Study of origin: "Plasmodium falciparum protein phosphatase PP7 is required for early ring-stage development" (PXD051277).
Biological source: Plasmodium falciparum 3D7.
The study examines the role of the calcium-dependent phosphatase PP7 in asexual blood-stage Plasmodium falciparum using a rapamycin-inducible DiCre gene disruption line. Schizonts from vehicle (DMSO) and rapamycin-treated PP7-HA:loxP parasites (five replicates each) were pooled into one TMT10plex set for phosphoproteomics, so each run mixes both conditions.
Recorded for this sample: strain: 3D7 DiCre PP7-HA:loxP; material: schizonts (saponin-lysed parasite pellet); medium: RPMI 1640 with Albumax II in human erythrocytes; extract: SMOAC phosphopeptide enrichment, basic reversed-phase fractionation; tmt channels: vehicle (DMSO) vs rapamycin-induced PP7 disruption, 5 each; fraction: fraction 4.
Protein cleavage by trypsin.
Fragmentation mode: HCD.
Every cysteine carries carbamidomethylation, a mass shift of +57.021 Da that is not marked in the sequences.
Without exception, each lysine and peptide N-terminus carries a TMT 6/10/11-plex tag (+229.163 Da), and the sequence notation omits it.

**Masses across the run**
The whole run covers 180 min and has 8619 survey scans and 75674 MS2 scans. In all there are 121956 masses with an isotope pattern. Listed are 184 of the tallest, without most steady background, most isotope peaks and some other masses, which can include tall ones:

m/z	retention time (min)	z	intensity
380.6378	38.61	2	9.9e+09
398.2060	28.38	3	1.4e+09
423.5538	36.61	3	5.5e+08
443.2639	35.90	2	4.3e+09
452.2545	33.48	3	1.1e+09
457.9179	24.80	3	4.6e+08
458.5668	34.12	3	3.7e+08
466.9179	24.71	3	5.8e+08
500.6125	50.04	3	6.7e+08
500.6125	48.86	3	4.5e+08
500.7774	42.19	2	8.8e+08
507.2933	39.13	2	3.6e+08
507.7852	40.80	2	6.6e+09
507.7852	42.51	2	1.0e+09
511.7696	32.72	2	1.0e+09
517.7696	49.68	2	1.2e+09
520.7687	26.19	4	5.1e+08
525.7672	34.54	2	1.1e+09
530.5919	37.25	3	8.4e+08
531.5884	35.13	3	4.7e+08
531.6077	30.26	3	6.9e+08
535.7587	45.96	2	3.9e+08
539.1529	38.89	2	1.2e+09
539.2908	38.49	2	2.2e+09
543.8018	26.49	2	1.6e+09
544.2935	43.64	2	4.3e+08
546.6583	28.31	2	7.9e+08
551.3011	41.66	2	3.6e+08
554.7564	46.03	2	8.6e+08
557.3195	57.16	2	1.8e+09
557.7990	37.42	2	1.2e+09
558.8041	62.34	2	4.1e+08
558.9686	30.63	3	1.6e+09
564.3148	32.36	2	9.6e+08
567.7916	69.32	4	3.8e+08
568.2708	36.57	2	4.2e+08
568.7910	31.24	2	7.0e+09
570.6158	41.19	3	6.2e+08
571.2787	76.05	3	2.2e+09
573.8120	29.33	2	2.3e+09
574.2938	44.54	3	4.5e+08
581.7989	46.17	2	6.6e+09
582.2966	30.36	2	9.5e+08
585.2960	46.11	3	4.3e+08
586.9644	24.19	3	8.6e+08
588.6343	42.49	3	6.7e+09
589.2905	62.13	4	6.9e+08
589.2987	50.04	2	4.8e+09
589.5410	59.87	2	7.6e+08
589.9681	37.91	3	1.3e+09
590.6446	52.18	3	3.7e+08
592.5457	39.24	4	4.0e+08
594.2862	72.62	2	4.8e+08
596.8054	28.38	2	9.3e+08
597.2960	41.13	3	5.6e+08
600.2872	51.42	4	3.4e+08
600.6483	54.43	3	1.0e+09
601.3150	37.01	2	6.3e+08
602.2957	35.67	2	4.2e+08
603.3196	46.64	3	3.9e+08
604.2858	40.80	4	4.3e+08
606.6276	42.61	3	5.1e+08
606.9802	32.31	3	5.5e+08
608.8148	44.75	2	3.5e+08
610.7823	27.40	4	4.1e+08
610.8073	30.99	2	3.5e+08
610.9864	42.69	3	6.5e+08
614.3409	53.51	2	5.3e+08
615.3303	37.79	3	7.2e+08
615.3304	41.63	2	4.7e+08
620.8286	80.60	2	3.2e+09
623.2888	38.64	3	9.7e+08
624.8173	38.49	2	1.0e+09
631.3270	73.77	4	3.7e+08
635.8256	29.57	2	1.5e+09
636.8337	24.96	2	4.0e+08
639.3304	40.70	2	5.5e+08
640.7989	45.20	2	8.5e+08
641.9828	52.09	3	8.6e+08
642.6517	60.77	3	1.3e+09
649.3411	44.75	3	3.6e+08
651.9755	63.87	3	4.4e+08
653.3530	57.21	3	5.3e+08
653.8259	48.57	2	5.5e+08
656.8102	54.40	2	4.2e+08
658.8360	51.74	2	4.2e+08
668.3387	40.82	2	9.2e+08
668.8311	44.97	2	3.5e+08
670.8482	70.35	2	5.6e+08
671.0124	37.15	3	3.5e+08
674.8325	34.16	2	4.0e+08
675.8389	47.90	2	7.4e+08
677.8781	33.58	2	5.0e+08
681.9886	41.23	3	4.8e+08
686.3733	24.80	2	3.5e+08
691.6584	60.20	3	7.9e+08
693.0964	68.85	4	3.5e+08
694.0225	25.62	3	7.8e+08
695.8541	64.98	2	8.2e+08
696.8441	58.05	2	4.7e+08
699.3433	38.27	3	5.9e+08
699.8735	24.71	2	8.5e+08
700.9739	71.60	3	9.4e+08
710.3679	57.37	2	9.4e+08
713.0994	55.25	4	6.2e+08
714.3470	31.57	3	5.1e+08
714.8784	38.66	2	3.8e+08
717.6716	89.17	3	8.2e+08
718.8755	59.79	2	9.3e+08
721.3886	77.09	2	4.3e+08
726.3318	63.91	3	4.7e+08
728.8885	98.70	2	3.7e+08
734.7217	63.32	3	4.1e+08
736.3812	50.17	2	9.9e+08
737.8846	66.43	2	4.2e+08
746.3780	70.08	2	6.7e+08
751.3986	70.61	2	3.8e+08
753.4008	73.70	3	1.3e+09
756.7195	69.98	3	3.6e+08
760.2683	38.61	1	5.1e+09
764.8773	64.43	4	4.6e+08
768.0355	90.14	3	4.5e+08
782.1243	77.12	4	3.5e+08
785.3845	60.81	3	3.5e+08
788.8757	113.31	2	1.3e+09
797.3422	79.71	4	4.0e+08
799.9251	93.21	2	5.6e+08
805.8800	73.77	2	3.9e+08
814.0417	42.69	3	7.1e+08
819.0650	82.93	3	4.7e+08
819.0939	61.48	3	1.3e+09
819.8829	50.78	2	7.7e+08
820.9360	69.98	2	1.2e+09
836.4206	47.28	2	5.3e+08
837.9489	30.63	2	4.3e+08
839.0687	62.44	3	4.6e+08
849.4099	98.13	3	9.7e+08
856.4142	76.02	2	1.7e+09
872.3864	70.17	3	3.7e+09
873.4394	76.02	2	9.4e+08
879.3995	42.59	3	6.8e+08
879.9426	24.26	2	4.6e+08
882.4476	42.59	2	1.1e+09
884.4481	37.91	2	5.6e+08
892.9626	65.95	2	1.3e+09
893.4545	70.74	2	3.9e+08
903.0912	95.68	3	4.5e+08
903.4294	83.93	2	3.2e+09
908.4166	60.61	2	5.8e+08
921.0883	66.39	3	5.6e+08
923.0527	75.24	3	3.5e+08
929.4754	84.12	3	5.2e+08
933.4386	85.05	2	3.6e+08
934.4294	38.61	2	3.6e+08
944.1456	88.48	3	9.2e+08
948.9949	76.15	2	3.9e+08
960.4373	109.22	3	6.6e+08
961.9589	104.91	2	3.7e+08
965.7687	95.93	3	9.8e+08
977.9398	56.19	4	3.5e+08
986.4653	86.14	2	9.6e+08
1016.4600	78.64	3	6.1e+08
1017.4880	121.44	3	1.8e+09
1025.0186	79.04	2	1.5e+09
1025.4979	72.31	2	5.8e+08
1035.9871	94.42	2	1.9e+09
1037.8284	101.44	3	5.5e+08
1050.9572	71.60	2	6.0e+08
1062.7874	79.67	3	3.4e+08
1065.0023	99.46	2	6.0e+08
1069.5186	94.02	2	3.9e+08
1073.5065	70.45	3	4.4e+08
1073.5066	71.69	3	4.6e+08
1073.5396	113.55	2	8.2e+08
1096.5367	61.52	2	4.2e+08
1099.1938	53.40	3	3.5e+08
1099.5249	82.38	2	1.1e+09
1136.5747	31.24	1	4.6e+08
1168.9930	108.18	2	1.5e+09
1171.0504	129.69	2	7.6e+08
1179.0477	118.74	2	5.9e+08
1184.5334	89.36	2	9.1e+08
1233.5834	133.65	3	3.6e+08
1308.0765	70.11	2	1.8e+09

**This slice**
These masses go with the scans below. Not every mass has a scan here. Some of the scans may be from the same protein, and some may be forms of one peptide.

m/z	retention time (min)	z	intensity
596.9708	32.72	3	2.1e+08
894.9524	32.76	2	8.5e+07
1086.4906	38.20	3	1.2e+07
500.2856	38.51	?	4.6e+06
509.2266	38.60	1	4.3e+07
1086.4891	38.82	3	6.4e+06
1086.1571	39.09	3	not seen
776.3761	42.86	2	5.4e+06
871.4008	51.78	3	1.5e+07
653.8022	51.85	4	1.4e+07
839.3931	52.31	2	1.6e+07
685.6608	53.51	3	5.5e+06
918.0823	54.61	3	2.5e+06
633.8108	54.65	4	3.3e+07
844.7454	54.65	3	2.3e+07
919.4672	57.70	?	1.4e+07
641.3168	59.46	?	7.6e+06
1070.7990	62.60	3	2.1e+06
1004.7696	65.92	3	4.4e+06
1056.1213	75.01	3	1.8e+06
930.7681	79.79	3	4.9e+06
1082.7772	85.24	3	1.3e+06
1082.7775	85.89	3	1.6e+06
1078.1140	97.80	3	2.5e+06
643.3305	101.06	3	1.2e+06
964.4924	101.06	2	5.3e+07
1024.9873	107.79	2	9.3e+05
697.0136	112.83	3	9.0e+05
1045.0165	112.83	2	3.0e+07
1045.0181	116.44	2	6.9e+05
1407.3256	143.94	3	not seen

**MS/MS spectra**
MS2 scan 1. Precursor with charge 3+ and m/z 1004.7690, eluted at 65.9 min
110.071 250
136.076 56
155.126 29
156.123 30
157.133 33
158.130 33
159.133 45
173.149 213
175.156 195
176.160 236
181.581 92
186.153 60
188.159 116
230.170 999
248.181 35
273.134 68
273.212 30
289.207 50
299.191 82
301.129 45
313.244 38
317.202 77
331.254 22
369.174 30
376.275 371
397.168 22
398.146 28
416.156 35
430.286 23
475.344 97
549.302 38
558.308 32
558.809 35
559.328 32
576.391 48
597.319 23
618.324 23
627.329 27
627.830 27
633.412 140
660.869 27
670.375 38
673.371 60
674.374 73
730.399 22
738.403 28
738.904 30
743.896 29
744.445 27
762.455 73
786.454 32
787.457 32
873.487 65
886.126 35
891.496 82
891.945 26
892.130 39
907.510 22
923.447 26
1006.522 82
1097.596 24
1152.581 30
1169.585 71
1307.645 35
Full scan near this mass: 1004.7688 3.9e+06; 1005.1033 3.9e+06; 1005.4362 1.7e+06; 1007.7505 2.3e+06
Ions assigned: none
First choice: no peptide assigned

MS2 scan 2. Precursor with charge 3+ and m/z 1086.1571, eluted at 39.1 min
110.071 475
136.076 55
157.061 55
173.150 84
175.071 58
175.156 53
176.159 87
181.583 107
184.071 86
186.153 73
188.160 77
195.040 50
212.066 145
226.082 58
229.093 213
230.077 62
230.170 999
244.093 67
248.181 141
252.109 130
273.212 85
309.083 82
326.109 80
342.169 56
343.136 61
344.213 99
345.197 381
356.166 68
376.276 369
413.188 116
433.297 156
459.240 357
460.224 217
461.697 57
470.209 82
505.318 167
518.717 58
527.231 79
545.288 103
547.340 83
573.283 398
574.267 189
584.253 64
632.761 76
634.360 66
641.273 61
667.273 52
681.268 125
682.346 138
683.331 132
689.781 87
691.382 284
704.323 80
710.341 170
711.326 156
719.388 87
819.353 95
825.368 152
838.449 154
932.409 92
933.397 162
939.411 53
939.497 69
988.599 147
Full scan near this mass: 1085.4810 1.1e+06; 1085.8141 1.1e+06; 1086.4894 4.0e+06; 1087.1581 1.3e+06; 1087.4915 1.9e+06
Ions assigned: [(110.071, "Imm-H"), (230.170, "intact tag"), (343.136, "NNN internal"), (344.213, "b(1)"), (376.276, "y(1)"), (459.240, "b(2)"), (505.318, "y(2)"), (545.288, "a(3)"), (573.283, "b(3)"), (634.360, "y(3)"), (682.346, "a(4)"), (691.382, "y(4)"), (710.341, "b(4)"), (838.449, "y(5)"), (939.497, "y(6)")]
First choice: NDNHNNNNNNISSSSSSSSNTFGEEK - high
Protein: Subtilisin-like protease 1 (SUB1, Q8I0V0)

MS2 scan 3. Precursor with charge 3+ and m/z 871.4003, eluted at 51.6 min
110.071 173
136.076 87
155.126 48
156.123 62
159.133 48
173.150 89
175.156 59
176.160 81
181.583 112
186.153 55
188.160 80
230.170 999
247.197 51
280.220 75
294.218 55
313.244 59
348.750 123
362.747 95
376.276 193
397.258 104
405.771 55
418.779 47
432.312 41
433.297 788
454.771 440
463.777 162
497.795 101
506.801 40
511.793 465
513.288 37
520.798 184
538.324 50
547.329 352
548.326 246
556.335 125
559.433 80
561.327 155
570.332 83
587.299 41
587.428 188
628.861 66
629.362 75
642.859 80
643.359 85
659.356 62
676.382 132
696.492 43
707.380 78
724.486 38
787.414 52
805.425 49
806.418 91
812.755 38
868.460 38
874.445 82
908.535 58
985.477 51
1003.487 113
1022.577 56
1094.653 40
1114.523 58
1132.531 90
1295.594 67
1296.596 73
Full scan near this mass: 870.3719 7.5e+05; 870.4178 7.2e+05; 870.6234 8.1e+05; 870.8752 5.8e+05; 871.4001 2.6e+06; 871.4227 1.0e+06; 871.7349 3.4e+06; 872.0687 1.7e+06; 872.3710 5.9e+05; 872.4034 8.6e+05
Ions assigned: [(110.071, "Imm-H"), (136.076, "Imm-Y"), (230.170, "intact tag"), (294.218, "b(1)++"), (362.747, "b(2)++"), (376.276, "y(1)"), (397.258, "b(3)-H3PO4++"), (433.297, "y(2)"), (454.771, "b(4)-H3PO4++"), (511.793, "b(5)-H3PO4++"), (548.326, "y(3)"), (559.433, "a(1)"), (561.327, "b(6)-H3PO4++"), (587.428, "b(1)"), (642.859, "b(7)-H3PO4++"), (643.359, "b(7)-H3PO4++ iso1"), (659.356, "y(4)-NH3"), (676.382, "y(4)"), (696.492, "a(2)"), (707.380, "b(8)-H3PO4++"), (724.486, "b(2)"), (787.414, "y(5)-H2O"), (805.425, "y(5)"), (908.535, "b(4)-H3PO4"), (1003.487, "y(7)-H3PO4"), (1022.577, "b(5)-H3PO4"), (1132.531, "y(8)-H3PO4"), (1295.594, "y(9)-H3PO4"), (1296.596, "y(9)-H3PO4 iso1")]
First choice: KHS(ph)DNVYEES(ph)EQDGK - very high
Protein: Uncharacterized protein (PF3D7_0212500, O96205)

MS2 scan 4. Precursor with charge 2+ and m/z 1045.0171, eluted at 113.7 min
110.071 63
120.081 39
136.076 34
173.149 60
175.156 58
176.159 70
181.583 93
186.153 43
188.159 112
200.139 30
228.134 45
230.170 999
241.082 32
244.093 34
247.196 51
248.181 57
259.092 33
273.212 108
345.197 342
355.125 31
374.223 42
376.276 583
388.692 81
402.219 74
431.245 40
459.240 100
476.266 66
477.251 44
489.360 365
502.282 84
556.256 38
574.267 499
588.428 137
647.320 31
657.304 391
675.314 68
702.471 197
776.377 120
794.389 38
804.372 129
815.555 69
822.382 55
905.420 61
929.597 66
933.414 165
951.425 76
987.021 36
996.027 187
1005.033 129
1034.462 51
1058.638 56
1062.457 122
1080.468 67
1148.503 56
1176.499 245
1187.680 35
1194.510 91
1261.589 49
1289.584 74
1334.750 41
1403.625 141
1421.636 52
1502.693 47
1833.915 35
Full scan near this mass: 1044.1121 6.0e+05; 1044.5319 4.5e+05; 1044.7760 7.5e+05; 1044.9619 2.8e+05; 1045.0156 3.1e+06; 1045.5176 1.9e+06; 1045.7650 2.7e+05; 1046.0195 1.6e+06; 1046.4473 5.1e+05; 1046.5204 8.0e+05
Ions assigned: [(120.081, "Imm-F"), (200.139, "NI-CO internal"), (228.134, "NI internal"), (230.170, "intact tag"), (241.082, "EE-H2O internal"), (244.093, "EN internal"), (259.092, "EE internal"), (345.197, "b(1)"), (374.223, "a(2)"), (376.276, "y(1)"), (402.219, "b(2)"), (431.245, "a(3)"), (459.240, "b(3)"), (489.360, "y(2)"), (556.256, "b(4)-H2O"), (574.267, "b(4)"), (588.428, "y(3)"), (657.304, "b(5)-H3PO4"), (702.471, "y(4)"), (804.372, "b(6)-H3PO4"), (815.555, "y(5)"), (929.597, "y(6)"), (933.414, "b(7)-H3PO4"), (996.027, "precursor-H3PO4++"), (1058.638, "y(7)"), (1062.457, "b(8)-H3PO4"), (1176.499, "b(9)-H3PO4"), (1187.680, "y(8)"), (1289.584, "b(10)-H3PO4"), (1334.750, "y(9)"), (1403.625, "b(11)-H3PO4"), (1502.693, "b(12)-H3PO4")]
First choice: DGGDT(ph)FEENINVLK - very high
Protein: Uncharacterized protein (PF3D7_0212500, O96205)

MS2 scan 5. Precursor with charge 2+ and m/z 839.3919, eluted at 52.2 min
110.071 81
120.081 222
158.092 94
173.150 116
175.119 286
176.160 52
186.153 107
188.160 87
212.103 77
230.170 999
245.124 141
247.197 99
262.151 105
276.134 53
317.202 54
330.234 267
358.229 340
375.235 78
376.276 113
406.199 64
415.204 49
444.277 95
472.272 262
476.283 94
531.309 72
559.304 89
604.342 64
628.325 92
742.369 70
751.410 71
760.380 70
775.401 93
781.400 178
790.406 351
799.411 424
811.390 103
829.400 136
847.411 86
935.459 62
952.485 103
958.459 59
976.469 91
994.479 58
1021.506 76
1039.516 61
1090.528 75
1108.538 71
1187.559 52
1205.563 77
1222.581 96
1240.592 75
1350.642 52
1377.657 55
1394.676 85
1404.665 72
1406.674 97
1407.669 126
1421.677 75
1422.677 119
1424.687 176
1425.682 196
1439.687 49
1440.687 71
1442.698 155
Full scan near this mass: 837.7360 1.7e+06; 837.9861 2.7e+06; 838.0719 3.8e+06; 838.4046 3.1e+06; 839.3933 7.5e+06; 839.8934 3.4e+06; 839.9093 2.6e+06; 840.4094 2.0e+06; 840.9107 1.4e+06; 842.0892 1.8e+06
Ions assigned: [(120.081, "Imm-F"), (158.092, "y(1)-NH3"), (175.119, "y(1)"), (230.170, "intact tag"), (245.124, "y(2)-NH3"), (262.151, "y(2)"), (276.134, "FQ internal"), (330.234, "a(1)"), (358.229, "b(1)"), (375.235, "y(3)"), (444.277, "a(2)"), (472.272, "b(2)"), (476.283, "y(4)"), (531.309, "a(3)"), (559.304, "b(3)"), (604.342, "y(5)"), (628.325, "b(4)-H3PO4"), (742.369, "b(5)-H3PO4"), (751.410, "y(6)"), (790.406, "precursor-H3PO4++"), (829.400, "b(6)-H3PO4"), (935.459, "y(8)-NH3"), (952.485, "y(8)"), (976.469, "b(7)-H3PO4"), (1021.506, "y(9)-H3PO4"), (1108.538, "y(10)-H3PO4"), (1222.581, "y(11)-H3PO4")]
First choice: QNSS(ph)NSFQTLSR - moderate / QNSSNS(ph)FQTLSR - very low / QNS(ph)SNSFQTLSR - very low
These differ only in where the modification sits.
Protein: AP-3 complex subunit mu, putative (PF3D7_1440700, Q8IL63)

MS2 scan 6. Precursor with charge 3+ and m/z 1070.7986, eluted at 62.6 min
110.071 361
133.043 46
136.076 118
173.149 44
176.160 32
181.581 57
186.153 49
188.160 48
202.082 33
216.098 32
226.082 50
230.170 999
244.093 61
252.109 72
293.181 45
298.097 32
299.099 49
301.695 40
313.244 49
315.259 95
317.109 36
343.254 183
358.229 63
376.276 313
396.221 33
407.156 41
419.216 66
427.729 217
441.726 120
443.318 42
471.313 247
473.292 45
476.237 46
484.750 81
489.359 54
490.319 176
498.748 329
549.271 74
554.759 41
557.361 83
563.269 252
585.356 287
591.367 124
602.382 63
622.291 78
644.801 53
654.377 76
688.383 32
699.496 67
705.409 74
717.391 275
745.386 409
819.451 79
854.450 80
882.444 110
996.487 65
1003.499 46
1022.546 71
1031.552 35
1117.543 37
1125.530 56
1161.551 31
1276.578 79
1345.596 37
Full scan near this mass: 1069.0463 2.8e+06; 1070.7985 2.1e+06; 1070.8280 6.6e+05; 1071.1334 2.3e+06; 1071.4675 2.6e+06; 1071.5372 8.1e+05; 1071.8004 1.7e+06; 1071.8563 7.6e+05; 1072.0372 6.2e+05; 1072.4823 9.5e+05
Ions assigned: [(110.071, "Imm-H"), (133.043, "Imm-C(cam)"), (136.076, "Imm-Y"), (202.082, "SN internal"), (216.098, "NT internal"), (226.082, "NE-H2O internal"), (230.170, "intact tag"), (244.093, "NE internal"), (252.109, "HN internal"), (298.097, "CH internal"), (299.099, "DSN-H2O internal"), (315.259, "a(1)"), (317.109, "DSN internal"), (343.254, "b(1)"), (376.276, "y(1)"), (407.156, "NEY internal"), (441.726, "b(5)++"), (443.318, "a(2)"), (471.313, "b(2)"), (473.292, "y(2)-NH3"), (490.319, "y(2)"), (498.748, "b(6)++"), (554.759, "b(7)-NH3++"), (557.361, "a(3)"), (563.269, "b(7)++"), (585.356, "b(3)"), (591.367, "y(3)"), (644.801, "b(8)++"), (688.383, "y(4)-NH3"), (705.409, "y(4)"), (717.391, "a(4)"), (745.386, "b(4)"), (819.451, "y(5)"), (854.450, "a(5)"), (882.444, "b(5)"), (996.487, "b(6)"), (1003.499, "y(7)-H3PO4"), (1117.543, "y(8)-H3PO4"), (1125.530, "b(7)")]
First choice: LQNCHNEYLDSNDYNS(ph)DNNTNK - high / LQNCHNEYLDSNDY(ph)NSDNNTNK - very low
These differ only in where the modification sits.
Protein: AP2 domain transcription factor, putative (PF3D7_1342900, C0H5G5)

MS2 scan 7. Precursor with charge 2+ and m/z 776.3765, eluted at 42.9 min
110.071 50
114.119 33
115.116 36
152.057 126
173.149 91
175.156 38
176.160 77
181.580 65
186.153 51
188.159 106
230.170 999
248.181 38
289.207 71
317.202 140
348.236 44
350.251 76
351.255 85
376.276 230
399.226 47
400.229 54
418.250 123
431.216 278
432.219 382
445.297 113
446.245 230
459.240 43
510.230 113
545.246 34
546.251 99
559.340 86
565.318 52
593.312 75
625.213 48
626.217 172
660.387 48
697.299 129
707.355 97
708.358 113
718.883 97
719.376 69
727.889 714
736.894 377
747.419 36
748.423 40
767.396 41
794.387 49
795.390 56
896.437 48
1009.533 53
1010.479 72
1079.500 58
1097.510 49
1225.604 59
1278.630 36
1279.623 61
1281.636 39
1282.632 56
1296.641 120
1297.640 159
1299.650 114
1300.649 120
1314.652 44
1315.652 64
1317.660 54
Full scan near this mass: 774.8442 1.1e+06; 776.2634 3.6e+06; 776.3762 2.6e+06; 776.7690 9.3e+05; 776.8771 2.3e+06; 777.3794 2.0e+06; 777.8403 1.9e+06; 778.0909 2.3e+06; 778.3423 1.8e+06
Ions assigned: [(230.170, "intact tag"), (289.207, "a(1)"), (317.202, "b(1)"), (376.276, "y(1)"), (418.250, "a(2)"), (445.297, "y(2)-H3PO4"), (446.245, "b(2)"), (545.246, "y(7)-NH3++"), (559.340, "y(3)-H3PO4"), (565.318, "a(3)"), (593.312, "b(3)"), (660.387, "y(4)-H3PO4"), (707.355, "b(4)"), (747.419, "y(5)-H3PO4"), (794.387, "b(5)")]
First choice: SEFNSTNS(ph)K - high
Protein: AP2 domain transcription factor, putative (PF3D7_1342900, C0H5G5)

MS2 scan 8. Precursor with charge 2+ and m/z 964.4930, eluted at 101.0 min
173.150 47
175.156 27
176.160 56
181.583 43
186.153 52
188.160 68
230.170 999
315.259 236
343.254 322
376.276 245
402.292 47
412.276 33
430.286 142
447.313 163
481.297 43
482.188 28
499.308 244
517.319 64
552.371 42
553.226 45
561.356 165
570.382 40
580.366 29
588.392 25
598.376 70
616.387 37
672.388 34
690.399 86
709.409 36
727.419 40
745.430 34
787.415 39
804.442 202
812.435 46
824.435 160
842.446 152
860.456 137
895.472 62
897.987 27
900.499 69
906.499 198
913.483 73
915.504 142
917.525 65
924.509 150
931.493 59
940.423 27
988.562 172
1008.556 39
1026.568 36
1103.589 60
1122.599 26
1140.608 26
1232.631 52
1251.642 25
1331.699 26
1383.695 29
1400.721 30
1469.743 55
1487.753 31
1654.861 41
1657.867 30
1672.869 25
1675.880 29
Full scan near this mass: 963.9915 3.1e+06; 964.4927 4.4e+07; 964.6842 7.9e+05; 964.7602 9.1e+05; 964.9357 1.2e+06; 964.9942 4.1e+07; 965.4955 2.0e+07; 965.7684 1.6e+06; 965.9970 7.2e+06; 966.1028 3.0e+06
Ions assigned: [(230.170, "intact tag"), (315.259, "a(1)"), (343.254, "b(1)"), (376.276, "y(1)"), (402.292, "a(2)"), (412.276, "b(2)-H2O"), (430.286, "b(2)"), (447.313, "y(2)"), (499.308, "b(3)-H3PO4"), (561.356, "y(3)"), (598.376, "b(4)-H3PO4"), (672.388, "y(4)-H2O"), (690.399, "y(4)"), (727.419, "b(5)-H3PO4"), (787.415, "y(5)-NH3"), (804.442, "y(5)"), (842.446, "b(6)-H3PO4"), (900.499, "y(6)-NH3"), (913.483, "b(7)-H3PO4"), (915.504, "precursor-H3PO4++"), (917.525, "y(6)"), (940.423, "b(6)"), (988.562, "y(7)"), (1026.568, "b(8)-H3PO4"), (1103.589, "y(8)"), (1140.608, "b(9)-H3PO4"), (1232.631, "y(9)"), (1331.699, "y(10)"), (1383.695, "b(11)-H3PO4"), (1400.721, "y(11)-H3PO4"), (1487.753, "y(12)-H3PO4")]
First choice: LSS(ph)VEDAINENAK - very high
Protein: AP-3 complex subunit mu, putative (PF3D7_1440700, Q8IL63)

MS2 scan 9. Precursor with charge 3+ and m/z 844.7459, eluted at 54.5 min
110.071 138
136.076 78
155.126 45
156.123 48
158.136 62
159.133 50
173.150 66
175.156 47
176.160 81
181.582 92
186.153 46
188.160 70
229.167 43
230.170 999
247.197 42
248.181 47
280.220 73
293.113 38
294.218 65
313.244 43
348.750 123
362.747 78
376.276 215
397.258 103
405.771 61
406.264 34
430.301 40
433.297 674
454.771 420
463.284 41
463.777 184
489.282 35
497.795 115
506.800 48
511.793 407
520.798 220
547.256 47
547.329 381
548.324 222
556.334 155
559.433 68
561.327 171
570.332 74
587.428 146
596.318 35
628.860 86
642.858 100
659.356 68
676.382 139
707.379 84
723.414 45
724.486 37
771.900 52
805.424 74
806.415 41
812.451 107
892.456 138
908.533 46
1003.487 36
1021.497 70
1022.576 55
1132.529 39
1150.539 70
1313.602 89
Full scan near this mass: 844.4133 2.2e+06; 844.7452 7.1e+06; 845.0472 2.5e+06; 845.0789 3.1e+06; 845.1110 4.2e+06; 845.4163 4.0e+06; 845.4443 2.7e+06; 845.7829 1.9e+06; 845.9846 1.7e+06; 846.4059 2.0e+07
Compared with scan 3, this peptide measures about 79.96 Da lighter. The peaks in common include scan 3's b(1)++, b(2), b(2)++, y(1), y(2), y(3), y(4) and y(5).
Ions assigned: [(110.071, "Imm-H"), (136.076, "Imm-Y"), (230.170, "intact tag"), (293.113, "YE internal"), (294.218, "b(1)++"), (362.747, "b(2)++"), (376.276, "y(1)"), (397.258, "b(3)-H3PO4++"), (433.297, "y(2)"), (454.771, "b(4)-H3PO4++"), (511.793, "b(5)-H3PO4++"), (548.324, "y(3)"), (559.433, "a(1)"), (561.327, "b(6)-H3PO4++"), (587.428, "b(1)"), (642.858, "b(7)-H3PO4++"), (659.356, "y(4)-NH3"), (676.382, "y(4)"), (707.379, "b(8)-H3PO4++"), (724.486, "b(2)"), (771.900, "b(9)-H3PO4++"), (805.424, "y(5)"), (892.456, "y(6)"), (908.533, "b(4)-H3PO4"), (1003.487, "y(7)-H2O"), (1021.497, "y(7)"), (1022.576, "b(5)-H3PO4"), (1132.529, "y(8)-H2O"), (1150.539, "y(8)"), (1313.602, "y(9)")]
First choice: KHS(ph)DNVYEESEQDGK - very high
Protein: Uncharacterized protein (PF3D7_0212500, O96205)

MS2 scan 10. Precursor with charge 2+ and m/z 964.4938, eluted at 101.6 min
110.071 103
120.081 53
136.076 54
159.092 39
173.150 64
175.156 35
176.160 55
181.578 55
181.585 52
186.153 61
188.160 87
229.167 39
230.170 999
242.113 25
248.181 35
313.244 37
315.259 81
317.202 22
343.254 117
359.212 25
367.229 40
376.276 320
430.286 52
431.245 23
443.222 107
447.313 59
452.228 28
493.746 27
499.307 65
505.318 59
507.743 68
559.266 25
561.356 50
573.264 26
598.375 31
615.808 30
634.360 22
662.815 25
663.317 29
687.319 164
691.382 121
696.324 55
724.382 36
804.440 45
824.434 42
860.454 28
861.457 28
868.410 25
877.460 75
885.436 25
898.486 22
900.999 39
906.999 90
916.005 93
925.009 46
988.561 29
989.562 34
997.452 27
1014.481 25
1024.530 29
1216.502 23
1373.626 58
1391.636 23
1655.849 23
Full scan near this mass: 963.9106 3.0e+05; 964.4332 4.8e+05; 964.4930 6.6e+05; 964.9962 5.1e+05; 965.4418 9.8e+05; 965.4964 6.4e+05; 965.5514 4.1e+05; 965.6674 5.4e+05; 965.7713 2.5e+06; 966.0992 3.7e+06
The same precursor as scan 8. Shared peaks include scan 8's b(1), b(2), y(1), y(2), y(3), y(5) and y(7).
Ions assigned: [(230.170, "intact tag"), (315.259, "a(1)"), (343.254, "b(1)"), (376.276, "y(1)"), (430.286, "b(2)"), (447.313, "y(2)"), (499.307, "b(3)-H3PO4"), (561.356, "y(3)"), (598.375, "b(4)-H3PO4"), (804.440, "y(5)"), (988.561, "y(7)"), (989.562, "y(7) iso1")]
First choice: LSS(ph)VEDAINENAK - very high
Protein: AP-3 complex subunit mu, putative (PF3D7_1440700, Q8IL63)

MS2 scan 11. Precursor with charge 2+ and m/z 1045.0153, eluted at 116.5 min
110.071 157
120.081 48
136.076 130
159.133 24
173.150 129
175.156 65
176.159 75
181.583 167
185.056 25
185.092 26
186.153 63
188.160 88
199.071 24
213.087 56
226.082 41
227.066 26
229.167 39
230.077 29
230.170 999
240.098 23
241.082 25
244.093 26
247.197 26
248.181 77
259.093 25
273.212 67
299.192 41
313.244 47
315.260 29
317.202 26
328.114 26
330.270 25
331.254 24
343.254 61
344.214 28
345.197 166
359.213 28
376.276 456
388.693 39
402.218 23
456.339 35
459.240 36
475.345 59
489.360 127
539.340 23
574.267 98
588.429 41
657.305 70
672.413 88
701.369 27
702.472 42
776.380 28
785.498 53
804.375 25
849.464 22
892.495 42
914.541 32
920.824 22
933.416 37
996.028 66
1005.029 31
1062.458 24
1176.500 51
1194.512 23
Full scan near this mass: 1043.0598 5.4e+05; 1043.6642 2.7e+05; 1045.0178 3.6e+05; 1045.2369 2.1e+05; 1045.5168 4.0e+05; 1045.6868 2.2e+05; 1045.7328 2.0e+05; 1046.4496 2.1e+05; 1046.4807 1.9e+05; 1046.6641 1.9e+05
Same precursor as scan 4, but 3 min later. The peaks in common include that scan's b(1), b(2), b(3), b(4), y(1), y(2), y(3) and y(4).
Ions assigned: [(120.081, "Imm-F"), (230.077, "GGD internal"), (230.170, "intact tag"), (317.202, "a(1)"), (345.197, "b(1)"), (376.276, "y(1)"), (402.218, "b(2)"), (459.240, "b(3)"), (489.360, "y(2)"), (574.267, "b(4)"), (588.429, "y(3)"), (657.305, "b(5)-H3PO4"), (702.472, "y(4)"), (804.375, "b(6)-H3PO4"), (933.416, "b(7)-H3PO4"), (996.028, "precursor-H3PO4++"), (1062.458, "b(8)-H3PO4"), (1176.500, "b(9)-H3PO4")]
First choice: DGGDT(ph)FEENINVLK - very high
Protein: Uncharacterized protein (PF3D7_0212500, O96205)

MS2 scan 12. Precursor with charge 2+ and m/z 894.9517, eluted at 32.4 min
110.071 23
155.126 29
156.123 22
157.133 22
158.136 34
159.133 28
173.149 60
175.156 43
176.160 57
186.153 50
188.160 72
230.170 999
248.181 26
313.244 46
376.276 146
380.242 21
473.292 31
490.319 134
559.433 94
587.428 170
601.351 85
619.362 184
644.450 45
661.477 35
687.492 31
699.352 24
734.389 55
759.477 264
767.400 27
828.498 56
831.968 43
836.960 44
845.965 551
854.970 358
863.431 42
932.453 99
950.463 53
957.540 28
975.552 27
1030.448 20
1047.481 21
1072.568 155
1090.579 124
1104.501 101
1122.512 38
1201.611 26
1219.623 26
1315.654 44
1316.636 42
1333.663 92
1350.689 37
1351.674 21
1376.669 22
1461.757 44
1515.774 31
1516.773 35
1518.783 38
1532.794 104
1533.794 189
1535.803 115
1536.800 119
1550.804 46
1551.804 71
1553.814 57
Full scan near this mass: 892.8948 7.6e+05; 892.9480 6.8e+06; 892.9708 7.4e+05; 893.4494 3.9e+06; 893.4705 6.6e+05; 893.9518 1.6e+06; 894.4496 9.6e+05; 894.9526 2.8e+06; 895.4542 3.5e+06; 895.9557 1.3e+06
Ions assigned: [(230.170, "intact tag"), (376.276, "y(1)"), (473.292, "y(2)-NH3"), (490.319, "y(2)"), (559.433, "a(1)"), (587.428, "b(1)"), (601.351, "y(3)-H2O"), (619.362, "y(3)"), (644.450, "b(2)"), (734.389, "y(4)"), (759.477, "b(3)"), (828.498, "b(4)-H3PO4"), (845.965, "precursor-H3PO4++"), (863.431, "y(5)"), (932.453, "y(6)-H3PO4"), (957.540, "b(5)-H3PO4"), (1047.481, "y(7)-H3PO4"), (1072.568, "b(6)-H3PO4"), (1104.501, "y(8)-H3PO4"), (1201.611, "b(7)-H3PO4"), (1315.654, "b(8)-H3PO4")]
First choice: KGDS(ph)EDENK - very high
Protein: Uncharacterized protein (PF3D7_0212500, O96205)

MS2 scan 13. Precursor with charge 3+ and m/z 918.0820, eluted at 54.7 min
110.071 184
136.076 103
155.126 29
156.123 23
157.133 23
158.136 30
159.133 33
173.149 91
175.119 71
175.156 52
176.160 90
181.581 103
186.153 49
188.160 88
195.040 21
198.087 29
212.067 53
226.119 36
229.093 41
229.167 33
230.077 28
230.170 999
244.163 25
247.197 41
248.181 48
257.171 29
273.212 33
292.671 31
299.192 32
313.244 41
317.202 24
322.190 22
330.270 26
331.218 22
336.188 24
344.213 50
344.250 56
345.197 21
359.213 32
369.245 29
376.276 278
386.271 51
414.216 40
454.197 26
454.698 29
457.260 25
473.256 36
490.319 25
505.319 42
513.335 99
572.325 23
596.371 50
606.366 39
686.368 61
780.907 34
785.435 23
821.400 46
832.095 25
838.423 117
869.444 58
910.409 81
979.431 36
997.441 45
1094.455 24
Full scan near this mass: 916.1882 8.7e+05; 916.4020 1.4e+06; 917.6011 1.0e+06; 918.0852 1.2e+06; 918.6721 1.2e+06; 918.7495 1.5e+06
Ions assigned: [(136.076, "Imm-Y"), (175.119, "y(1)"), (230.170, "intact tag"), (386.271, "b(1)"), (780.907, "b(9)++"), (821.400, "b(5)-NH3"), (838.423, "b(5)"), (910.409, "y(7)"), (979.431, "y(8)-H3PO4"), (1094.455, "y(9)-H3PO4")]
First choice: RYSSDSYKDDS(ph)PQYMSER - moderate / RYSSDSY(ph)KDDSPQYMSER - very low
These differ only in where the modification sits.
Protein: Uncharacterized protein (PF3D7_0212500, O96205)

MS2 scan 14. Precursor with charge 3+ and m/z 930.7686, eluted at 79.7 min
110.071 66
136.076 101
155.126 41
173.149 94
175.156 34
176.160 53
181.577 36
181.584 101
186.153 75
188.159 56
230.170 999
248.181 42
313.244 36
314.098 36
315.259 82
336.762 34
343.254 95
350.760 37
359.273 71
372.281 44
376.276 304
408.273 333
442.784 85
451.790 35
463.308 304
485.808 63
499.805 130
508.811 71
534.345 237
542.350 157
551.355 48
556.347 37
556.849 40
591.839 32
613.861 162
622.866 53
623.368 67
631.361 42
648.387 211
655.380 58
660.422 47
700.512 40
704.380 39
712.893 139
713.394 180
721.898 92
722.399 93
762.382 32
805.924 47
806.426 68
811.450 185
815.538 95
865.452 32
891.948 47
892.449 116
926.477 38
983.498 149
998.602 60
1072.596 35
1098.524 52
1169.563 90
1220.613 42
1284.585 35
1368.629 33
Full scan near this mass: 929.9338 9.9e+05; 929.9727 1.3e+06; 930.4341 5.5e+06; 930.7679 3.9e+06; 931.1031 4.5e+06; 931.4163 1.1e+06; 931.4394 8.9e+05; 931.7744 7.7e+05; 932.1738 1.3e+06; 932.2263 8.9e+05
Ions assigned: none
First choice: unassigned

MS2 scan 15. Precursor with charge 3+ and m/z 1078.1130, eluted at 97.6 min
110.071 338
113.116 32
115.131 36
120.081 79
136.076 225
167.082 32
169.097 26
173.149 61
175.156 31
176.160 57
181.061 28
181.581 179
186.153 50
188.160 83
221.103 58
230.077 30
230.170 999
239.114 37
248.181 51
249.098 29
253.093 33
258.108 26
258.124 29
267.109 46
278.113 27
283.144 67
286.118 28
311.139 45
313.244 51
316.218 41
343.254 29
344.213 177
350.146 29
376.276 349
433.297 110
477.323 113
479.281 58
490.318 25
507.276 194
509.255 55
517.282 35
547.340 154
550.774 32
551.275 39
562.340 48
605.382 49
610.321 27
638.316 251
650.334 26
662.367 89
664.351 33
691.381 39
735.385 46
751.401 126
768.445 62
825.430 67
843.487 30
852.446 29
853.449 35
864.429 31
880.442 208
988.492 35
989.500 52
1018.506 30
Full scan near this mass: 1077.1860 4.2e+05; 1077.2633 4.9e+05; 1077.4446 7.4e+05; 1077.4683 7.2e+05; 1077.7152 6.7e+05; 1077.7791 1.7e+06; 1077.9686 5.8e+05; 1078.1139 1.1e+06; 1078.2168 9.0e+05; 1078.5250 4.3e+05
Ions assigned: [(110.071, "Imm-H"), (120.081, "Imm-F"), (136.076, "Imm-Y"), (230.077, "ND internal"), (230.170, "intact tag"), (239.114, "EH-CO internal"), (249.098, "EH-H2O internal"), (267.109, "EH internal"), (278.113, "NY internal"), (316.218, "a(1)"), (344.213, "b(1)"), (376.276, "y(1)"), (433.297, "y(2)"), (479.281, "a(2)"), (507.276, "b(2)"), (509.255, "b(6)++"), (547.340, "y(3)"), (550.774, "b(7)-H3PO4++"), (551.275, "b(7)-H3PO4++ iso1"), (610.321, "a(3)"), (638.316, "b(3)"), (662.367, "y(4)"), (751.401, "b(4)"), (825.430, "y(5)"), (852.446, "a(5)"), (853.449, "a(5) iso1"), (880.442, "b(5)"), (988.492, "y(6)"), (989.500, "y(6) iso1")]
First choice: NYMIEHT(ph)ANDDNSS(ph)FNYYDNGK at M+2 - low / NYMIEHT(ph)ANDDNS(ph)SFNYYDNGK at M+2 - low / NYMIEHTANDDNS(ph)S(ph)FNYYDNGK at M+2 - very low
These differ only in where the modification sits.
Protein: Uncharacterized protein (PF3D7_0212500, O96205)

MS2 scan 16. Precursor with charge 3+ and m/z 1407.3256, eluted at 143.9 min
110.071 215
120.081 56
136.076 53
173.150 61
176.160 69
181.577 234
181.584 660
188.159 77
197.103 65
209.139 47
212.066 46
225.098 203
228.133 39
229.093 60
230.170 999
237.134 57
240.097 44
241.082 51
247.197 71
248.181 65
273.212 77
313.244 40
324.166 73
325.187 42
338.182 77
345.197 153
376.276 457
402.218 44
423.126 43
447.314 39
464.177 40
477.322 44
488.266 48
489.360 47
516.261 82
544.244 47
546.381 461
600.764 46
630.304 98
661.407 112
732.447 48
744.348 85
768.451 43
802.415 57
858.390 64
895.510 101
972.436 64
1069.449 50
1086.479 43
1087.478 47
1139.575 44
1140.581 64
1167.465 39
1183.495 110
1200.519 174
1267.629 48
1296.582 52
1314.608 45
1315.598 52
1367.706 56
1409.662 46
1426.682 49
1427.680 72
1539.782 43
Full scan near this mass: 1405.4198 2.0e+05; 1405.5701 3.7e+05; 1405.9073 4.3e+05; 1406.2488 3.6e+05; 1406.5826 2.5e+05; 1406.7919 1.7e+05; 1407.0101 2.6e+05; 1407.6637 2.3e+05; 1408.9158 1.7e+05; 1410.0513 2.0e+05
Ions assigned: [(110.071, "Imm-H"), (136.076, "Imm-Y"), (209.139, "HV-CO internal"), (228.133, "NI internal"), (229.093, "NN internal"), (230.170, "intact tag"), (237.134, "HV internal"), (345.197, "b(1)"), (376.276, "y(1)"), (402.218, "b(2)"), (488.266, "a(3)"), (489.360, "y(2)"), (516.261, "b(3)"), (546.381, "y(3)"), (630.304, "b(4)"), (661.407, "y(4)"), (732.447, "y(5)"), (744.348, "b(5)"), (858.390, "b(6)"), (895.510, "y(6)"), (972.436, "b(7)"), (1069.449, "b(8)-NH3"), (1086.479, "b(8)"), (1087.478, "b(8) iso1"), (1139.575, "y(8)"), (1140.581, "y(8) iso1"), (1183.495, "b(9)-NH3"), (1200.519, "b(9)"), (1267.629, "y(9)"), (1296.582, "b(10)-NH3"), (1409.662, "b(11)-NH3"), (1426.682, "b(11)"), (1427.680, "b(24)-H3PO4++"), (1539.782, "b(12)")]
First choice: DGNNNNNNNILLSQNS(ph)STILS(ph)HVVQEDYADGIK at M+1 - very low / DGNNNNNNNILLSQNSS(ph)TILS(ph)HVVQEDYADGIK at M+1 - very low / DGNNNNNNNILLSQNS(ph)S(ph)TILSHVVQEDYADGIK at M+1 - very low / DGNNNNNNNILLS(ph)QNSSTILS(ph)HVVQEDYADGIK at M+1 - very low
These differ only in where the modification sits.
Protein: Uncharacterized protein (PF3D7_0212500, O96205), if the peptide is right

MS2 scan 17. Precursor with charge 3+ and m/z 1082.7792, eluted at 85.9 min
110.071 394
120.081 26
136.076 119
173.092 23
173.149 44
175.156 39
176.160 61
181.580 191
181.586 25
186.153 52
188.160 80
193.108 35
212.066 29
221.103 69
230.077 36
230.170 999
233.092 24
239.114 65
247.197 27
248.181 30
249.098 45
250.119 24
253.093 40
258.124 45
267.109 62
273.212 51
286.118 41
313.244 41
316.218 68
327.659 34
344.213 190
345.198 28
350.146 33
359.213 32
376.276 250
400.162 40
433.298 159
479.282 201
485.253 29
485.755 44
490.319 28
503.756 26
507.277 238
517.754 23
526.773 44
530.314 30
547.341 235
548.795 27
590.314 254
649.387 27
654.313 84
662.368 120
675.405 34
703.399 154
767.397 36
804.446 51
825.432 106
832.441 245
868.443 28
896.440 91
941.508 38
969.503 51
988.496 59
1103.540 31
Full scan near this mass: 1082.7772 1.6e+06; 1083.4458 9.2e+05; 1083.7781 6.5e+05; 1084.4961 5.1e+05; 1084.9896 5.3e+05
Ions assigned: [(110.071, "Imm-H"), (120.081, "Imm-F"), (136.076, "Imm-Y"), (230.077, "ND internal"), (230.170, "intact tag"), (239.114, "EH-CO internal"), (249.098, "EH-H2O internal"), (267.109, "EH internal"), (316.218, "a(1)"), (344.213, "b(1)"), (376.276, "y(1)"), (433.298, "y(2)"), (479.282, "a(2)"), (507.277, "b(2)"), (530.314, "y(3)-NH3"), (547.341, "y(3)"), (590.314, "b(3)-CH4SO"), (654.313, "b(3)"), (662.368, "y(4)"), (703.399, "b(4)-CH4SO"), (767.397, "b(4)"), (825.432, "y(5)"), (832.441, "b(5)-CH4SO"), (868.443, "a(5)"), (896.440, "b(5)"), (969.503, "b(6)-CH4SO"), (988.496, "y(6)")]
First choice: NYM(ox)IEHT(ph)ANDDNSS(ph)FNYYDNGK - very low / NYM(ox)IEHT(ph)ANDDNS(ph)SFNYYDNGK - very low / NYM(ox)IEHTANDDNS(ph)S(ph)FNYYDNGK - very low
These differ only in where the modification sits.
Protein: Uncharacterized protein (PF3D7_0212500, O96205)

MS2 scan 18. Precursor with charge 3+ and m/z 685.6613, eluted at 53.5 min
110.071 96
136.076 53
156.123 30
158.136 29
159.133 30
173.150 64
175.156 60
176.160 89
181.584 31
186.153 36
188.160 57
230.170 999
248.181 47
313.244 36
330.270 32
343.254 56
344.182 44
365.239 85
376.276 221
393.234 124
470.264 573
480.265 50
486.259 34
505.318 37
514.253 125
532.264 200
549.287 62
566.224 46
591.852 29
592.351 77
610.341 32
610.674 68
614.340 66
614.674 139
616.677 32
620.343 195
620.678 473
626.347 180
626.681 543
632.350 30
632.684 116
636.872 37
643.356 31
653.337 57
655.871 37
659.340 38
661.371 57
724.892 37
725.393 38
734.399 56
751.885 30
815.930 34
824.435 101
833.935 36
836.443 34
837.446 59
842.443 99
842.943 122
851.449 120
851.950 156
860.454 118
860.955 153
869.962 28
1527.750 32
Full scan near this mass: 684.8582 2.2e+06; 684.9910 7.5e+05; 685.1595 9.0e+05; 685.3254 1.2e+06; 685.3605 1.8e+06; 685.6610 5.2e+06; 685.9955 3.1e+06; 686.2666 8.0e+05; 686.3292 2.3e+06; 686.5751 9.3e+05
Ions assigned: [(136.076, "Imm-Y"), (230.170, "intact tag"), (365.239, "a(1)"), (376.276, "y(1)"), (393.234, "b(1)"), (480.265, "b(2)"), (505.318, "y(2)"), (549.287, "b(3)-H3PO4"), (592.351, "y(3)"), (655.871, "y(7)-H3PO4++"), (661.371, "y(4)-H3PO4"), (824.435, "y(5)-H3PO4")]
First choice: YSS(ph)EKYS(ph)SEK - high
Protein: Uncharacterized protein (PF3D7_0212500, O96205)

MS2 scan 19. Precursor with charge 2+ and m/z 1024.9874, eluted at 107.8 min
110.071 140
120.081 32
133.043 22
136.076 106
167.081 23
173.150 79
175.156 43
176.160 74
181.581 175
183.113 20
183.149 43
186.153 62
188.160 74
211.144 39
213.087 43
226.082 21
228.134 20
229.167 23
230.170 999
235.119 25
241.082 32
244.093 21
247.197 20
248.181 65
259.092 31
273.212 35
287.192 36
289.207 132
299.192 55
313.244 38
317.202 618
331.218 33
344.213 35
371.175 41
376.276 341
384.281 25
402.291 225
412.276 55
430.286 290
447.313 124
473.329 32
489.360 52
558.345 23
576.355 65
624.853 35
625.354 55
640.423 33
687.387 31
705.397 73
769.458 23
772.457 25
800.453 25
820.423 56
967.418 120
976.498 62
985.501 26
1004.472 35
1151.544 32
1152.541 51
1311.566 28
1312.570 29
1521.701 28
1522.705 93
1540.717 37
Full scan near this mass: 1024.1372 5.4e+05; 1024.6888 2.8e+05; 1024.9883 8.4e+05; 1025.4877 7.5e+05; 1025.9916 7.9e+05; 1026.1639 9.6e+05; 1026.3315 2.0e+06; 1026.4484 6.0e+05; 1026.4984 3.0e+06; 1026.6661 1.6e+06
Ions assigned: [(120.081, "Imm-F"), (133.043, "Imm-C(cam)"), (183.149, "IP-CO internal"), (211.144, "IP internal"), (230.170, "intact tag"), (241.082, "EE-H2O internal"), (259.092, "EE internal"), (289.207, "a(1)"), (317.202, "b(1)"), (371.175, "PLC internal"), (376.276, "y(1)"), (402.291, "a(2)"), (412.276, "b(2)-H2O"), (430.286, "b(2)"), (447.313, "y(2)"), (558.345, "y(3)-H2O"), (576.355, "y(3)"), (640.423, "b(4)"), (687.387, "y(4)-H2O"), (705.397, "y(4)"), (772.457, "a(5)"), (800.453, "b(5)"), (820.423, "y(5)"), (1004.472, "y(7)-H3PO4"), (1151.544, "y(8)-H3PO4"), (1311.566, "y(9)-H3PO4"), (1312.570, "y(9)-H3PO4 iso1"), (1521.701, "y(11)-H3PO4")]
First choice: SIPLCFS(ph)DDEEAK - very high
Protein: AP2 domain transcription factor, putative (PF3D7_1342900, C0H5G5)

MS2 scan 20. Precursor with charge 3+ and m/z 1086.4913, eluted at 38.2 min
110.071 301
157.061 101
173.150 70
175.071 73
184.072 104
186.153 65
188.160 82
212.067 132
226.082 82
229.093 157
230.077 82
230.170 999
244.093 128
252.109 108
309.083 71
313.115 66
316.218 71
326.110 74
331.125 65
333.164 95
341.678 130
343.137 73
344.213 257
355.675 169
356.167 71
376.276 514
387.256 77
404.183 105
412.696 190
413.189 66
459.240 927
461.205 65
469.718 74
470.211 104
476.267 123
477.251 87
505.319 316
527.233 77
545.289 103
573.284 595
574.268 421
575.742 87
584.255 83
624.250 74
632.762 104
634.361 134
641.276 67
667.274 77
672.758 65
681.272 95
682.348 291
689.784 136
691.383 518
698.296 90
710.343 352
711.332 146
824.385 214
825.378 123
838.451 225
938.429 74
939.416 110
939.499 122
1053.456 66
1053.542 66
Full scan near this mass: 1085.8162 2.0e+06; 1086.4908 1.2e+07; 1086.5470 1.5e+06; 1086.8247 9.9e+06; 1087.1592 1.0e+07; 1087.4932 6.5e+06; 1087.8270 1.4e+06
Against scan 2, the neutral mass is about 1.00 Da heavier. Recurring here: that scan's b(3), b(4), y(1), y(2), y(3), y(4), y(5) and y(6).
Ions assigned: [(110.071, "Imm-H"), (157.061, "SS-H2O internal"), (175.071, "SS internal"), (229.093, "NN internal"), (230.077, "DN internal"), (230.170, "intact tag"), (252.109, "NH internal"), (316.218, "a(1)"), (343.137, "NNN internal"), (344.213, "b(1)"), (355.675, "b(4)++"), (376.276, "y(1)"), (404.183, "b(5)-NH3++"), (412.696, "b(5)++"), (459.240, "b(2)"), (461.205, "b(6)-NH3++"), (469.718, "b(6)++"), (505.319, "y(2)"), (527.233, "b(7)++"), (545.289, "a(3)"), (573.284, "b(3)"), (575.742, "b(8)-NH3++"), (584.255, "b(8)++"), (632.762, "b(9)-NH3++"), (634.361, "y(3)"), (641.276, "b(9)++"), (682.348, "a(4)"), (689.784, "b(10)-NH3++"), (691.383, "y(4)"), (698.296, "b(10)++"), (710.343, "b(4)"), (824.385, "b(5)"), (838.451, "y(5)"), (938.429, "b(6)"), (939.499, "y(6)"), (1053.456, "b(7)"), (1053.542, "y(7)")]
First choice: NDNHNNN(deam)NNNISSSSSSSSNTFGEEK - low / NDNHNN(deam)NNNNISSSSSSSSNTFGEEK - very low / NDNHN(deam)NNNNNISSSSSSSSNTFGEEK - very low
These differ only in where the modification sits.
Protein: Subtilisin-like protease 1 (SUB1, Q8I0V0)

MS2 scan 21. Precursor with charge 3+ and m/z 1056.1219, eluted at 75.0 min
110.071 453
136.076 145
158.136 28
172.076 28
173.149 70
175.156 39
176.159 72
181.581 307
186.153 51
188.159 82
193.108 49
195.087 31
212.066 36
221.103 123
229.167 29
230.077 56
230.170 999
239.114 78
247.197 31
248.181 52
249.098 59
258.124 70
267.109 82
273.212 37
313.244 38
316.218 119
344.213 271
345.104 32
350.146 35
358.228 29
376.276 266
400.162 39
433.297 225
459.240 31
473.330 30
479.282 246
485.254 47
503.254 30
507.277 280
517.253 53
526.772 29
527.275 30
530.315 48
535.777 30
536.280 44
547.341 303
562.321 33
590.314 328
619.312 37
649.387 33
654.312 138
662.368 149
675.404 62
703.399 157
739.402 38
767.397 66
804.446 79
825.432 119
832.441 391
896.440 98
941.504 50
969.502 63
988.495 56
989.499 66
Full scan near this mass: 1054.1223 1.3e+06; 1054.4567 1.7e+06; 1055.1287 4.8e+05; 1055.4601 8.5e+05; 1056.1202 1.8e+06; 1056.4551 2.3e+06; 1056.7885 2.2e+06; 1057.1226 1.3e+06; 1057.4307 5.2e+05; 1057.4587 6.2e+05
Ions assigned: [(110.071, "Imm-H"), (136.076, "Imm-Y"), (230.077, "ND internal"), (230.170, "intact tag"), (239.114, "EH-CO internal"), (249.098, "EH-H2O internal"), (267.109, "EH internal"), (316.218, "a(1)"), (344.213, "b(1)"), (345.104, "NDD internal"), (376.276, "y(1)"), (433.297, "y(2)"), (479.282, "a(2)"), (507.277, "b(2)"), (517.253, "b(6)++"), (530.315, "y(3)-NH3"), (547.341, "y(3)"), (590.314, "b(3)-CH4SO"), (654.312, "b(3)"), (662.368, "y(4)"), (703.399, "b(4)-CH4SO"), (739.402, "a(4)"), (767.397, "b(4)"), (825.432, "y(5)"), (832.441, "b(5)-CH4SO"), (896.440, "b(5)"), (969.502, "b(6)-CH4SO"), (988.495, "y(6)"), (989.499, "y(6) iso1")]
First choice: NYM(ox)IEHT(ph)ANDDNSSFNYYDNGK - very low / NYM(ox)IEHTANDDNSS(ph)FNYYDNGK - very low / NYM(ox)IEHTANDDNS(ph)SFNYYDNGK - very low
These differ only in where the modification sits.
Protein: Uncharacterized protein (PF3D7_0212500, O96205)

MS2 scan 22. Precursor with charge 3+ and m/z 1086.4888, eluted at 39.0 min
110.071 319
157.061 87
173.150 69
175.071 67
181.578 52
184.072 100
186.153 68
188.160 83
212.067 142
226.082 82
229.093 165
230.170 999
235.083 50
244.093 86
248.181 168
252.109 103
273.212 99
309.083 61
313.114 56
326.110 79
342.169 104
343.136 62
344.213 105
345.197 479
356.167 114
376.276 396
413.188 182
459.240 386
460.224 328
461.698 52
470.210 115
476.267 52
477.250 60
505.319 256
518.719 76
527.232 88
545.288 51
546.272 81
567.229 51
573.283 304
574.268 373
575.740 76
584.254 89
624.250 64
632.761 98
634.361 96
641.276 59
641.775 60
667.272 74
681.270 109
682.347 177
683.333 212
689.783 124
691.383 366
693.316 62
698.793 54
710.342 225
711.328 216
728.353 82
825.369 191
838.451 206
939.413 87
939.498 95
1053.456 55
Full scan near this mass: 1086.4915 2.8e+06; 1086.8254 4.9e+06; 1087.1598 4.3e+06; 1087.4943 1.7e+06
Against scan 2, this peptide measures about 1.00 Da heavier. The peaks in common include scan 2's b(1), b(2), y(1), y(2), y(3), y(4), y(5) and y(6). Shifted by that mass: that scan's b(3) to 574.268, b(4) to 711.328.
Ions assigned: [(110.071, "Imm-H"), (157.061, "SS-H2O internal"), (175.071, "SS internal"), (229.093, "NN internal"), (230.170, "intact tag"), (252.109, "HN internal"), (343.136, "NNN internal"), (344.213, "b(1)"), (356.167, "b(4)++"), (376.276, "y(1)"), (413.188, "b(5)++"), (459.240, "b(2)"), (461.698, "b(6)-NH3++"), (470.210, "b(6)++"), (505.319, "y(2)"), (518.719, "b(7)-NH3++"), (527.232, "b(7)++"), (546.272, "a(3)"), (574.268, "b(3)"), (575.740, "b(8)-NH3++"), (584.254, "b(8)++"), (632.761, "b(9)-NH3++"), (634.361, "y(3)"), (641.276, "b(9)++"), (641.775, "b(9)++ iso1"), (683.333, "a(4)"), (689.783, "b(10)-NH3++"), (691.383, "y(4)"), (693.316, "b(4)-H2O"), (711.328, "b(4)"), (825.369, "b(5)"), (838.451, "y(5)"), (939.413, "b(6)"), (939.498, "y(6)"), (1053.456, "b(7)")]
First choice: NDN(deam)HNNNNNNISSSSSSSSNTFGEEK - low / N(deam)DNHNNNNNNISSSSSSSSNTFGEEK - very low / NDNHN(deam)NNNNNISSSSSSSSNTFGEEK - very low
These differ only in where the modification sits.
Protein: Subtilisin-like protease 1 (SUB1, Q8I0V0)

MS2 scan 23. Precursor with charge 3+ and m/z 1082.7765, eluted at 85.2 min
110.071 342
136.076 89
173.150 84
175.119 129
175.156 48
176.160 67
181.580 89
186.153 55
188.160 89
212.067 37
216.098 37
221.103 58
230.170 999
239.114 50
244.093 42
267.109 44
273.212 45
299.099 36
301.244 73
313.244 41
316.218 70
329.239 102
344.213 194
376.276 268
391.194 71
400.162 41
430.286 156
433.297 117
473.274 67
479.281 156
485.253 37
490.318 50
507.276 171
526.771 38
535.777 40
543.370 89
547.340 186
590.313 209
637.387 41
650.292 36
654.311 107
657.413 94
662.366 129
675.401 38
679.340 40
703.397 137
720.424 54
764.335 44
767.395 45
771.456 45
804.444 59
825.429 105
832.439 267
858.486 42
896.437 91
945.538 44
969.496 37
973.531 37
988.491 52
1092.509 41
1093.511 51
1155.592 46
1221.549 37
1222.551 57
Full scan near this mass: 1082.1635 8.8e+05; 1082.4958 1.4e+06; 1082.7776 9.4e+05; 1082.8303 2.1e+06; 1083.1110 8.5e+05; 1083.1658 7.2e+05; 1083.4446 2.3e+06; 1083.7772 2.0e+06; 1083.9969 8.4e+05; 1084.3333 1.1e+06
Ions assigned: [(110.071, "Imm-H"), (136.076, "Imm-Y"), (230.170, "intact tag"), (316.218, "a(1)"), (344.213, "b(1)"), (376.276, "y(1)"), (433.297, "y(2)"), (479.281, "a(2)"), (507.276, "b(2)"), (547.340, "y(3)"), (590.313, "b(3)-CH4SO"), (654.311, "b(3)"), (662.366, "y(4)"), (703.397, "b(4)-CH4SO"), (767.395, "b(4)"), (825.429, "y(5)"), (832.439, "b(5)-CH4SO"), (896.437, "b(5)"), (969.496, "b(6)-CH4SO"), (988.491, "y(6)")]
First choice: NYM(ox)IEHTANDDNS(ph)S(ph)FNYYDNGK - very low / NYM(ox)IEHT(ph)ANDDNSS(ph)FNYYDNGK - very low / NYM(ox)IEHT(ph)ANDDNS(ph)SFNYYDNGK - very low
These differ only in where the modification sits.
Protein: Uncharacterized protein (PF3D7_0212500, O96205)

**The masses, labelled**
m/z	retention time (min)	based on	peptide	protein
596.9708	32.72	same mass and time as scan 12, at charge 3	KGDS(ph)EDENK	Uncharacterized protein (O96205)
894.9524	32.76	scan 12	KGDS(ph)EDENK	Uncharacterized protein (O96205)
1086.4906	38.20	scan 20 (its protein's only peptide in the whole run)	NDNHNNN(deam)NNNISSSSSSSSNTFGEEK (site uncertain)	SUB1 (rests on one peptide)
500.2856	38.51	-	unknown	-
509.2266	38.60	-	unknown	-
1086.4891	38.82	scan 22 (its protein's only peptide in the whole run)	NDN(deam)HNNNNNNISSSSSSSSNTFGEEK (site uncertain)	SUB1 (rests on one peptide)
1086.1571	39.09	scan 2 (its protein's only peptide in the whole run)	NDNHNNNNNNISSSSSSSSNTFGEEK	SUB1 (rests on one peptide)
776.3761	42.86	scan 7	SEFNSTNS(ph)K	AP2 domain transcription factor, putative (C0H5G5)
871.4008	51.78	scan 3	KHS(ph)DNVYEES(ph)EQDGK	Uncharacterized protein (O96205)
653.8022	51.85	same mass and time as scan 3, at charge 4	KHS(ph)DNVYEES(ph)EQDGK	Uncharacterized protein (O96205)
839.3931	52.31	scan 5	QNSS(ph)NSFQTLSR (site uncertain)	AP-3 complex subunit mu, putative (Q8IL63)
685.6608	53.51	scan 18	YSS(ph)EKYS(ph)SEK	Uncharacterized protein (O96205)
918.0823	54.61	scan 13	RYSSDSYKDDS(ph)PQYMSER (site uncertain)	Uncharacterized protein (O96205)
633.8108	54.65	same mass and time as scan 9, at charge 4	KHS(ph)DNVYEESEQDGK	Uncharacterized protein (O96205)
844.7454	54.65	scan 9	KHS(ph)DNVYEESEQDGK	Uncharacterized protein (O96205)
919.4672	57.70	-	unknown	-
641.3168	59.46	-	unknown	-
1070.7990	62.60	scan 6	LQNCHNEYLDSNDYNS(ph)DNNTNK (site uncertain)	AP2 domain transcription factor, putative (C0H5G5)
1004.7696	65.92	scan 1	unknown	-
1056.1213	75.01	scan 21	NYM(ox)IEHT(ph)ANDDNSSFNYYDNGK (site uncertain)	Uncharacterized protein (O96205)
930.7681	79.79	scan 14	unknown	-
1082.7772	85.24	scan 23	NYM(ox)IEHTANDDNS(ph)S(ph)FNYYDNGK (site uncertain)	Uncharacterized protein (O96205)
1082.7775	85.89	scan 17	NYM(ox)IEHT(ph)ANDDNSS(ph)FNYYDNGK (site uncertain)	Uncharacterized protein (O96205)
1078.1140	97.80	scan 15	NYMIEHT(ph)ANDDNSS(ph)FNYYDNGK at M+2 (site uncertain)	Uncharacterized protein (O96205)
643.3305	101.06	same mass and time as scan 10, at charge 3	LSS(ph)VEDAINENAK	AP-3 complex subunit mu, putative (Q8IL63)
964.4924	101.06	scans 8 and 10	LSS(ph)VEDAINENAK	AP-3 complex subunit mu, putative (Q8IL63)
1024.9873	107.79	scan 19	SIPLCFS(ph)DDEEAK	AP2 domain transcription factor, putative (C0H5G5)
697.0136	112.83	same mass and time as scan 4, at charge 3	DGGDT(ph)FEENINVLK	Uncharacterized protein (O96205)
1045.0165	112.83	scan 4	DGGDT(ph)FEENINVLK	Uncharacterized protein (O96205)
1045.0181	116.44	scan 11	DGGDT(ph)FEENINVLK	Uncharacterized protein (O96205)
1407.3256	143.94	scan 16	DGNNNNNNNILLSQNS(ph)STILS(ph)HVVQEDYADGIK at M+1 (only a guess)	Uncharacterized protein (O96205), if the peptide is right

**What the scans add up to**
- Scans 3, 4, 9, 11, 12, 13, 15, 17, 18, 21 and 23: 6 peptides of Uncharacterized protein (PF3D7_0212500, O96205). These scans cover residues 43-57, 73-81, 92-105, 208-235 and 943-964 of its 3990 residues. Scan 16 may belong here too.
- Scans 5, 8 and 10: 2 peptides of AP-3 complex subunit mu, putative (PF3D7_1440700, Q8IL63). These scans cover residues 430-442 and 473-484 of its 733 residues.
- Scans 6, 7 and 19: 3 peptides of AP2 domain transcription factor, putative (PF3D7_1342900, C0H5G5). These scans cover residues 5-13, 2280-2301 and 3530-3542 of its 3858 residues.